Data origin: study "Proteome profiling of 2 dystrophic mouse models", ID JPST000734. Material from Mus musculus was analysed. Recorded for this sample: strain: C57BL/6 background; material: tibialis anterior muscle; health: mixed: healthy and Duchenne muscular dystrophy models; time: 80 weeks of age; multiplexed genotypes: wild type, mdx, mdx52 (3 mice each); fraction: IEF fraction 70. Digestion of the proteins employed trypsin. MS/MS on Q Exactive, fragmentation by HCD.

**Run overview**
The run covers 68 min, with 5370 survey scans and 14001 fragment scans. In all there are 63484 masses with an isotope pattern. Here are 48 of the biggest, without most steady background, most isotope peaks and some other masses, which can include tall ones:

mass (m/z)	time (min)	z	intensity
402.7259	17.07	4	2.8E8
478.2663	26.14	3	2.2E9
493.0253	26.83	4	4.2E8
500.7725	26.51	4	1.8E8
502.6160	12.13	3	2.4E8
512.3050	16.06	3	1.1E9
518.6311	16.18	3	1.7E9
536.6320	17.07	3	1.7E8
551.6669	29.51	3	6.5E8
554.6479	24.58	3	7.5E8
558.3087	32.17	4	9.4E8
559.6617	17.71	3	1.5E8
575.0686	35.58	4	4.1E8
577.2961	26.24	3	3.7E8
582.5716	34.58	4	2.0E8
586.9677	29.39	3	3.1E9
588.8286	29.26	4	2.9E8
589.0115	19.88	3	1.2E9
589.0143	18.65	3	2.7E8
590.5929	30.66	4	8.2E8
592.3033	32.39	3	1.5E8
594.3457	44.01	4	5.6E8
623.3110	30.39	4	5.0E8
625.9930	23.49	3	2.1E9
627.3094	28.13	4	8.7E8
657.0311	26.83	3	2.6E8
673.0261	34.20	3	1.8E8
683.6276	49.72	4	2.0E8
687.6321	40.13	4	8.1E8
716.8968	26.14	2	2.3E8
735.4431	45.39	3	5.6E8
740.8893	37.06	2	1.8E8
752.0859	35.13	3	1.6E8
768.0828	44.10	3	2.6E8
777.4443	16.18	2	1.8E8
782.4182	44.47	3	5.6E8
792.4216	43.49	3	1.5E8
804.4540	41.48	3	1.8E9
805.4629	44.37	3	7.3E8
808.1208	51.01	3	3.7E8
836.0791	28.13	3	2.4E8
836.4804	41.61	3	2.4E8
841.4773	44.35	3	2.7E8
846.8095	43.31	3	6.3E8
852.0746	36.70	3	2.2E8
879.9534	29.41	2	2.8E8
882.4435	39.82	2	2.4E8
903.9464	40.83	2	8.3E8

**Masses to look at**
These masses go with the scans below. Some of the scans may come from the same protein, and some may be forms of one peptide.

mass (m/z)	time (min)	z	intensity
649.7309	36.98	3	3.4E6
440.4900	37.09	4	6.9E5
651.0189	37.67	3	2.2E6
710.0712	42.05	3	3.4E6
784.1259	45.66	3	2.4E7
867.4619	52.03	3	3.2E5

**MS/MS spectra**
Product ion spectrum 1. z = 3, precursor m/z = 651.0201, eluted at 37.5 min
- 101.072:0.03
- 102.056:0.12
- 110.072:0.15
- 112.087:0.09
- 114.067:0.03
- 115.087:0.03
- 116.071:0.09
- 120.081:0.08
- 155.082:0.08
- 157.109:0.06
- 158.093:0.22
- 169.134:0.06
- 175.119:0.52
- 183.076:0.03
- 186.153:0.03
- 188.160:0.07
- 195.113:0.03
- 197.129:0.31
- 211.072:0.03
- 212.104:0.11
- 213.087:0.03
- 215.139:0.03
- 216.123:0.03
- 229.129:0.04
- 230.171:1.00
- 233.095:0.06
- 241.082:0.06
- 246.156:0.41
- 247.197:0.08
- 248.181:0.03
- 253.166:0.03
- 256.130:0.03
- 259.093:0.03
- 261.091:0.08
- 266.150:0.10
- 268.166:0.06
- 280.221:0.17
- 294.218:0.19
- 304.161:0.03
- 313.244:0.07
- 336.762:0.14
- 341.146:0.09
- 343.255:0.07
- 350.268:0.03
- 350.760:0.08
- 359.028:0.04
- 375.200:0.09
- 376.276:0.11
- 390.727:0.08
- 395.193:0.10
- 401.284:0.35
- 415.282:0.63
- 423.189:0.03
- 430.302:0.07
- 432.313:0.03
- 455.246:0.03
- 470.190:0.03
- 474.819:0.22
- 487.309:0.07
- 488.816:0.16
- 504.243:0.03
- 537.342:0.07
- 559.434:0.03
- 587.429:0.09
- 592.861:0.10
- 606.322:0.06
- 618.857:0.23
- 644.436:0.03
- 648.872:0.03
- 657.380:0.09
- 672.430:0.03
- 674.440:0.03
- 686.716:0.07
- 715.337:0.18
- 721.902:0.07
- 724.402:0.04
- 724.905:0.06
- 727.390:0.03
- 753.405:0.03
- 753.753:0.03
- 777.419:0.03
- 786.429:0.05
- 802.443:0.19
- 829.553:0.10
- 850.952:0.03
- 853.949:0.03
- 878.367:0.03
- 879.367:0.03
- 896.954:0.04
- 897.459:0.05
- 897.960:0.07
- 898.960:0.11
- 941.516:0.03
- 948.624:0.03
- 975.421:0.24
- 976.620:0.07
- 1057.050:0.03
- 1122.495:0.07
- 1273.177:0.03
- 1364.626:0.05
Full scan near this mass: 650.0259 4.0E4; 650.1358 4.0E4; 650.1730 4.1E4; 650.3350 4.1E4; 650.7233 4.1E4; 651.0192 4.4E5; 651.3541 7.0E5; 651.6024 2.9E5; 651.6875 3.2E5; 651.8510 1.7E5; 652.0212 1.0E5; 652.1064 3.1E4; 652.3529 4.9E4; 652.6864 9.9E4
Fragment annotation:
  230.171 whole tag
  415.282 b3²⁺
  175.119 y1
  246.156 y2
  975.421 y8
  618.857 b6²⁺
  158.093 y1-NH3
  294.218 b1²⁺
  715.337 y6
  488.816 b4²⁺
  102.056 imm(E)
  829.553 b3
  587.429 b1
  375.200 y3
  112.087 imm(R-NH3)
  341.146 PNE internal
  120.081 imm(F)
  350.760 b2²⁺
  537.342 b5²⁺
  976.620 b4
  1122.495 y9
  724.905 b8²⁺+i
  157.109 y1-H2O
  1364.626 y11
  724.402 b8²⁺
  229.129 y2-NH3
  504.243 y4
  470.190 PNEE internal
  879.367 y7+i
  948.624 a4
  878.367 y7
  559.434 a1
Interpretation: [+229.1629]-K[+229.1629]IEFPM[+31.9898]PNEEAR
Confidence: probable
Competing matches: none in contention
Protein: 26S proteasome regulatory subunit 6A (Psmc3, O88685)

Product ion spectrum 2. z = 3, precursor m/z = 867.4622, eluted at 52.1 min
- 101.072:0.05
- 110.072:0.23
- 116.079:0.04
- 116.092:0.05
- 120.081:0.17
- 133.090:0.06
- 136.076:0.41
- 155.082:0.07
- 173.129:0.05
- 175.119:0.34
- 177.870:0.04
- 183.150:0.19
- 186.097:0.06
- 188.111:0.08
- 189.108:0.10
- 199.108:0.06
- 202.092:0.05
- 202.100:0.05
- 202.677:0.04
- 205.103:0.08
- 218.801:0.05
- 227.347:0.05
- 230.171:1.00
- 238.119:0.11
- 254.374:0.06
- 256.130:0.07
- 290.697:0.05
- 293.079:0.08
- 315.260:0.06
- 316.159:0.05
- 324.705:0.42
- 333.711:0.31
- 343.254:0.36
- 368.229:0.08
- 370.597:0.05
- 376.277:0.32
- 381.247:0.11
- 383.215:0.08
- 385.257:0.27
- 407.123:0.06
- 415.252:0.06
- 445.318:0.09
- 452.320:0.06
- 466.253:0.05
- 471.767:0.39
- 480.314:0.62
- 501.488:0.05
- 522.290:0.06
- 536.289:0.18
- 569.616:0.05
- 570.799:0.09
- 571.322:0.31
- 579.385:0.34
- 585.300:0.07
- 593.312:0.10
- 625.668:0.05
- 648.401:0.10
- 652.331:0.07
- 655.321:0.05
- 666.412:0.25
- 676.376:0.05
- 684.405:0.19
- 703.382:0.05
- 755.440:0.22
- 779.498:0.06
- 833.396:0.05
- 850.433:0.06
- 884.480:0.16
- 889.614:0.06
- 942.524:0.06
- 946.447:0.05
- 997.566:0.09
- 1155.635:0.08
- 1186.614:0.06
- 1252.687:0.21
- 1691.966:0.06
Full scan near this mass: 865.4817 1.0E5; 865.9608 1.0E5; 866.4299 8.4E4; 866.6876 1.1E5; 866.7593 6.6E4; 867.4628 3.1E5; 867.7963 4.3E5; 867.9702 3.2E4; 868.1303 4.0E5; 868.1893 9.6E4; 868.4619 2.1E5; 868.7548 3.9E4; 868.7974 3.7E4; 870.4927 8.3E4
Fragment annotation:
  230.171 whole tag
  480.314 b2
  324.705 b4-H2O²⁺
  136.076 imm(Y)
  471.767 b6²⁺
  343.254 b1
  579.385 b3
  175.119 y1
  333.711 b4²⁺
  571.322 y5
  385.257 y3
  666.412 b4
  110.072 imm(H)
  755.440 y7
  1252.687 y12
  684.405 y6
  536.289 b7²⁺
  884.480 y8
  381.247 b5-H2O²⁺
  238.119 PGT-H2O internal
  593.312 b8²⁺
  648.401 b4-H2O
  997.566 y9
  1155.635 y11
  293.079 M[+31.9898]E internal
  368.229 y3-NH3
  155.082 PG internal
  256.130 PGT internal
  315.260 a1
  942.524 b6
  779.498 b5
  850.433 b13-NH3²⁺
  452.320 a2
  407.123 M[+31.9898]EN internal
Interpretation: [+229.1629]-LHVSLM[+31.9898]ENYPGTLEALGEPIR
Confidence: probable
Competing matches: none in contention
Protein: Obscurin (Obscn, A2AAJ9)

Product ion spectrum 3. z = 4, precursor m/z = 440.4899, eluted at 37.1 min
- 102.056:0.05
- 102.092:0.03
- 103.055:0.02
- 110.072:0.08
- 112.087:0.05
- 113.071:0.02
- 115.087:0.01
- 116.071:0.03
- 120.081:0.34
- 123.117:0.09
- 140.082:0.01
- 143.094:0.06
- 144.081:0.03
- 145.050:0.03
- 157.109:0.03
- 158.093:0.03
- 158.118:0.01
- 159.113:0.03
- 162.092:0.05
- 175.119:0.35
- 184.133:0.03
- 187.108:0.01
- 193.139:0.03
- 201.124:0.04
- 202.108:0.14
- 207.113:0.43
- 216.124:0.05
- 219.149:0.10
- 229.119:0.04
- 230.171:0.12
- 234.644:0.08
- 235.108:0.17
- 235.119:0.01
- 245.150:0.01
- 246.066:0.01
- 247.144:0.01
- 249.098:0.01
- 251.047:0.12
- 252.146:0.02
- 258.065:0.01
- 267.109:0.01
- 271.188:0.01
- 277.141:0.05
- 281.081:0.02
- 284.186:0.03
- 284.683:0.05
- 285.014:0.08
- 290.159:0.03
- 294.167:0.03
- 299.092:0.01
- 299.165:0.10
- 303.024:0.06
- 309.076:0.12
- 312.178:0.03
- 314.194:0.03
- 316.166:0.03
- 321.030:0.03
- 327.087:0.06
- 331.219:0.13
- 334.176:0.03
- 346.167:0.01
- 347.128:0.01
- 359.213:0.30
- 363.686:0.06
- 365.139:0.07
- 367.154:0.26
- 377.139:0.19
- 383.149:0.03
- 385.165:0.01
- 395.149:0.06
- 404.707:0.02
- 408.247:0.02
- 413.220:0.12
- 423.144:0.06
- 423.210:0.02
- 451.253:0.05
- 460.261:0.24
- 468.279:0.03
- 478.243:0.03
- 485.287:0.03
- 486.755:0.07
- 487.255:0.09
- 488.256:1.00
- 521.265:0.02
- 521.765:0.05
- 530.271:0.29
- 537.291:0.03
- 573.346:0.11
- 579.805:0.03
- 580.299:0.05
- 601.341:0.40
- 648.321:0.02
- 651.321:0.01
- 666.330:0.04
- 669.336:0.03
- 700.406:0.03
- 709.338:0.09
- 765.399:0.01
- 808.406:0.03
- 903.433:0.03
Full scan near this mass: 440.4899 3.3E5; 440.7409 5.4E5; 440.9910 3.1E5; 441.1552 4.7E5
Fragment annotation:
  488.256 b2
  207.113 SF-CO internal
  601.341 b3
  175.119 y1
  120.081 imm(F)
  359.213 b1
  530.271 y8²⁺
  460.261 a2
  235.108 SF internal
  331.219 y2
  413.220 y6²⁺
  230.171 whole tag
  573.346 a3
  299.165 y4²⁺
  219.149 FV-CO internal
  709.338 y5-NH3
  487.255 y7²⁺+i
  234.644 y3²⁺
  110.072 imm(H)
  486.755 y7²⁺
  363.686 y5²⁺
  580.299 y4-NH3
  451.253 y3-NH3
  102.056 imm(E)
  112.087 imm(R-NH3)
  229.119 VE internal
  201.124 VE-CO internal
  294.167 HR internal
  700.406 b4
  334.176 VSF internal
  468.279 y3
  316.166 VSF-H2O internal
  159.113 VS-CO internal
  808.406 y6-NH3
  157.109 y1-H2O
  158.093 y1-NH3
  314.194 y2-NH3
  290.159 y4-H2O²⁺
  478.243 y7-NH3²⁺
  579.805 y9²⁺
  404.707 y6-NH3²⁺
  521.265 y8-H2O²⁺
  423.210 EHR internal
  247.144 FV internal
  187.108 VS internal
  267.109 EH internal
  249.098 EH-H2O internal
Interpretation: [+229.1629]-EEIVSFVEEHRR
Confidence: secure
Competing matches: none in contention
Protein: Calsequestrin-1 (Casq1, O09165)

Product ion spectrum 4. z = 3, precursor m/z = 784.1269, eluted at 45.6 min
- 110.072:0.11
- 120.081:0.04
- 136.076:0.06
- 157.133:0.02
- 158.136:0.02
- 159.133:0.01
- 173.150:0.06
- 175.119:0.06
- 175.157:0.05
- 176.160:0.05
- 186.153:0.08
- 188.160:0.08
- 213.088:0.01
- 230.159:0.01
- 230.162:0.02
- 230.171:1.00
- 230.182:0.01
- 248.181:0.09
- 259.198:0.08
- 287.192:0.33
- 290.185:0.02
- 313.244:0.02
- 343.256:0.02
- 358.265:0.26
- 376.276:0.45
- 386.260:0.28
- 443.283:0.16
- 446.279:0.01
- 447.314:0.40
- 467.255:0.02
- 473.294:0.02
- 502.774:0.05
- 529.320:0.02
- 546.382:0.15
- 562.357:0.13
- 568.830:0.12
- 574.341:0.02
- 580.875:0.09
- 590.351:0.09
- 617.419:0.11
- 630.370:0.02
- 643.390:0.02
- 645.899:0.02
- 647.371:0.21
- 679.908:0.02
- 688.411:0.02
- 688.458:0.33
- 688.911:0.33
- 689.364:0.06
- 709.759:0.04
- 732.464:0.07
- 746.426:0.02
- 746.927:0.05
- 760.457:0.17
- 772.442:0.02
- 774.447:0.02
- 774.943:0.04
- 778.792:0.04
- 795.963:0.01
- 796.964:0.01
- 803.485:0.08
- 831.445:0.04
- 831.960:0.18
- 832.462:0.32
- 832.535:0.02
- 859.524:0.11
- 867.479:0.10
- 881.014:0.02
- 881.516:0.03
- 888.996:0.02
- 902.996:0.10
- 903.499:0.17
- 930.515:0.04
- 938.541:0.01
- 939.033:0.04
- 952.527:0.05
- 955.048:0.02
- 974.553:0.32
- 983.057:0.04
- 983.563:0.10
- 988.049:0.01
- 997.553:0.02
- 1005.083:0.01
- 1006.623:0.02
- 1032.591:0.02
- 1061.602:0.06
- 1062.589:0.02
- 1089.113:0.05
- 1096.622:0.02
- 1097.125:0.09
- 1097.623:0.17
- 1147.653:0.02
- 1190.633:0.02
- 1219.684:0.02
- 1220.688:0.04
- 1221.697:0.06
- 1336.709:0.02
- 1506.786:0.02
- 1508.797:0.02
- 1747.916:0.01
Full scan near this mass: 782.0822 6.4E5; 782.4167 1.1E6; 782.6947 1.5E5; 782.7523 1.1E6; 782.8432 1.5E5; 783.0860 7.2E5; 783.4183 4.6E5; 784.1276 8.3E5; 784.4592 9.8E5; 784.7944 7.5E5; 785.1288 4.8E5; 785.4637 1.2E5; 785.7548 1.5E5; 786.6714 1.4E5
Fragment annotation:
  230.171 whole tag
  376.276 y1
  447.314 y2
  287.192 b1
  688.458 y5
  688.911 y9²⁺
  974.553 b8
  832.462 b12²⁺+i
  386.260 b2
  358.265 a2
  647.371 b5
  831.960 b12²⁺
  903.499 b14²⁺+i
  760.457 b6
  443.283 b3
  546.382 y3
  562.357 a4
  617.419 y4
  859.524 b7
  902.996 b14²⁺
  867.479 b13²⁺
  580.875 y7²⁺
  590.351 b4
  803.485 y6
  259.198 a1
  732.464 a6
  689.364 DSEK[+229.1629] internal
  952.527 b15²⁺
  983.057 y15²⁺
  120.081 imm(F)
  881.516 y13²⁺+i
  746.426 y10²⁺
  1190.633 b10
  1032.591 y16²⁺
  473.294 K[+229.1629]D internal
  679.908 y9-H2O²⁺
  774.447 b11²⁺
  881.014 y13²⁺
  574.341 SEK[+229.1629] internal
  795.963 y11²⁺
  988.049 b16²⁺
Interpretation: [+229.1629]-GVGFGLVDSEK[+229.1629]DAAVAK[+229.1629]
Confidence: secure
Competing matches: none in contention
Protein: Calsequestrin-1 (Casq1, O09165)

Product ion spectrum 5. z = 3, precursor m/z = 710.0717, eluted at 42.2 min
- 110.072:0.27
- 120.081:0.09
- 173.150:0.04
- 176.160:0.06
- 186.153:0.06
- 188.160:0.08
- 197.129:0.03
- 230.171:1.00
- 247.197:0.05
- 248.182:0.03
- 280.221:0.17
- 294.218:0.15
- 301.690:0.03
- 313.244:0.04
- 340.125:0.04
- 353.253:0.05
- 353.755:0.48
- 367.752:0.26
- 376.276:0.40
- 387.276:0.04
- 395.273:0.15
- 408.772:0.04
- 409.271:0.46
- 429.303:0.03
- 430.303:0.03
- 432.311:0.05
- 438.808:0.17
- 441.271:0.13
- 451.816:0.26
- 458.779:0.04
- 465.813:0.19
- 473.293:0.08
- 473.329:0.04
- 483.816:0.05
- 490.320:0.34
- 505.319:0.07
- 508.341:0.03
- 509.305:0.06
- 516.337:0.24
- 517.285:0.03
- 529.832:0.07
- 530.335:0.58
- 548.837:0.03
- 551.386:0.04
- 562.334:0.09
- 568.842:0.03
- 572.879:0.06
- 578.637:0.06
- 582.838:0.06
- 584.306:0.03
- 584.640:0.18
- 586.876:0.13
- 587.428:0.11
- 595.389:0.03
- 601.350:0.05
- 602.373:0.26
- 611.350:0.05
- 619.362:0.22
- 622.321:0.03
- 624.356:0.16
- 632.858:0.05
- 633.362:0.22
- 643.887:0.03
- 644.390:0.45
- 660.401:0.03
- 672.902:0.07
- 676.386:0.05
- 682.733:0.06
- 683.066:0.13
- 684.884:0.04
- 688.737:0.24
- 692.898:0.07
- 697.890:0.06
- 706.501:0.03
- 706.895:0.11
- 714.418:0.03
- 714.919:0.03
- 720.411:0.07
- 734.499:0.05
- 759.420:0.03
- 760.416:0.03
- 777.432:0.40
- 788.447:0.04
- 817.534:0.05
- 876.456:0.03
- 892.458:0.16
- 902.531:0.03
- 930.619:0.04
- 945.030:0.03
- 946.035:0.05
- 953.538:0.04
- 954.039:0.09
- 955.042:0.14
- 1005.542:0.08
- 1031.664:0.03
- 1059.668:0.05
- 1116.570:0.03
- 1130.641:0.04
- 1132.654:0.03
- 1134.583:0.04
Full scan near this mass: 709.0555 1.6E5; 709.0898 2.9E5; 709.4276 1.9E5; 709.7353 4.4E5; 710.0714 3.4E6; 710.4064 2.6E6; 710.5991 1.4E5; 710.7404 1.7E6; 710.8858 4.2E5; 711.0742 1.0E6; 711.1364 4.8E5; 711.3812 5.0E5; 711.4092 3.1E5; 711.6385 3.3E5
Fragment annotation:
  230.171 whole tag
  777.432 y5
  376.276 y1
  490.320 y2
  367.752 b2²⁺
  688.737 precursor-CH4SO³⁺
  619.362 y3
  892.458 y6
  294.218 b1²⁺
  441.271 b3²⁺
  587.428 b1
  120.081 imm(F)
  562.334 b5²⁺
  1005.542 y7
  473.293 y2-NH3
  720.411 y4
  817.534 b3-CH4SO
  1059.668 b5-CH4SO
  734.499 b2
  601.350 y3-H2O
  676.386 b7²⁺
  1134.583 y8
  930.619 b4-CH4SO
  706.501 a2
  1116.570 y8-H2O
  759.420 y5-H2O
Interpretation: [+229.1629]-K[+229.1629]FM[+15.9949]IELDGTENK[+229.1629]
Confidence: secure
Competing matches: none in contention
Protein: Beta-enolase (Eno3, P21550)

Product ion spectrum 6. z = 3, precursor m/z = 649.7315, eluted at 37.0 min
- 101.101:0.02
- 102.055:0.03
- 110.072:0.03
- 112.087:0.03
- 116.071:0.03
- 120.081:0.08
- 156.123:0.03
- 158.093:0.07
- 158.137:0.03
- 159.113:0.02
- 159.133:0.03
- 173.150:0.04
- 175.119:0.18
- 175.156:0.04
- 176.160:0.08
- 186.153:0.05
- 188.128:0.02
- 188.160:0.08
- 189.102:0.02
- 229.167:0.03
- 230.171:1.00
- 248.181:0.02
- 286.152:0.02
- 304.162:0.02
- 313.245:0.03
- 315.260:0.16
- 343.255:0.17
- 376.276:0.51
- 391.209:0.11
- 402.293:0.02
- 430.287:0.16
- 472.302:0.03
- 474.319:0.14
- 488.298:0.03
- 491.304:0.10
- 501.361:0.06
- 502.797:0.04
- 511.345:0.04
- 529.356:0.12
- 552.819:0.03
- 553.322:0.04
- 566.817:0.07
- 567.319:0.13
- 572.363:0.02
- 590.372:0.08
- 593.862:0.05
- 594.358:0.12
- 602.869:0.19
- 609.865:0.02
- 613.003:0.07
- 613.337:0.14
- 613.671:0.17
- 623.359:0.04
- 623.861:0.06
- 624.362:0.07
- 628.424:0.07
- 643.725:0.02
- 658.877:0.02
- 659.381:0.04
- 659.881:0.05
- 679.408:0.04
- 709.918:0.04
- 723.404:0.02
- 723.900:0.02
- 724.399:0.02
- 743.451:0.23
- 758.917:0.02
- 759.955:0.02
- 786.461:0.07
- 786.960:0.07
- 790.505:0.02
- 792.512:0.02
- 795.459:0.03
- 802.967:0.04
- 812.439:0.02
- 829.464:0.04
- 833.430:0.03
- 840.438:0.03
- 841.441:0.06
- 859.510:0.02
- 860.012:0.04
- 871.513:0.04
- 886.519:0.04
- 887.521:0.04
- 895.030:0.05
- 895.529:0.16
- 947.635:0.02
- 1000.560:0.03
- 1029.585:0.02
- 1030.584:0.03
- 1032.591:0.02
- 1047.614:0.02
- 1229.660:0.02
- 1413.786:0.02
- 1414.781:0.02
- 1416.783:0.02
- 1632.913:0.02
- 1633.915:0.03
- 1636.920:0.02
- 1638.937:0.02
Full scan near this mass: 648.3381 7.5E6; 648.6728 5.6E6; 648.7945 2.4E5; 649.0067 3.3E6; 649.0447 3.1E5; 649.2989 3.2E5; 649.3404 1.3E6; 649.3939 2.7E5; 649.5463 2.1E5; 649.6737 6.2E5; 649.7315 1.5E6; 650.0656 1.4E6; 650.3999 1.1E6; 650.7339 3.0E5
Fragment annotation:
  230.171 whole tag
  376.276 y1
  743.451 b5
  602.869 y6²⁺
  343.255 b1
  430.287 b2
  315.260 a1
  474.319 y4²⁺
  594.358 y6-NH3²⁺
  529.356 b3
  491.304 y2
  590.372 y3
  628.424 b4
  786.960 b10²⁺+i
  786.461 b10²⁺
  501.361 a3
  593.862 y6-H2O²⁺
  802.967 y10²⁺
  511.345 b3-H2O
  709.918 y8²⁺
  679.408 b8²⁺
  871.513 b6
  1000.560 b7
  102.055 imm(E)
  402.293 a2
  572.363 y3-H2O
  947.635 y4
  643.725 precursor-H2O³⁺
Interpretation: [+229.1629]-LSVVDQEK[+229.1629]VDK[+229.1629]
Confidence: secure
Competing matches: none in contention
Protein: Beta-enolase (Eno3, P21550)

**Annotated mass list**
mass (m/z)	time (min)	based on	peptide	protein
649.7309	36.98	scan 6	[+229.1629]-LSVVDQEK[+229.1629]VDK[+229.1629]	Eno3
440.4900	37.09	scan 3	[+229.1629]-EEIVSFVEEHRR	Casq1
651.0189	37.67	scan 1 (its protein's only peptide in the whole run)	[+229.1629]-K[+229.1629]IEFPM[+31.9898]PNEEAR	Psmc3 (rests on one peptide)
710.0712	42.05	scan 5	[+229.1629]-K[+229.1629]FM[+15.9949]IELDGTENK[+229.1629]	Eno3
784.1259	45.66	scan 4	[+229.1629]-GVGFGLVDSEK[+229.1629]DAAVAK[+229.1629]	Casq1
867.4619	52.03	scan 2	[+229.1629]-LHVSLM[+31.9898]ENYPGTLEALGEPIR	Obscn

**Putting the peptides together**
- Scans 3 and 4: 2 peptides of Calsequestrin-1 (Casq1, O09165). These scans cover residues 103-119 and 250-261 of its 405 residues.
- Scans 5 and 6: 2 peptides of Beta-enolase (Eno3, P21550). These scans cover residues 82-103 of its 434 residues.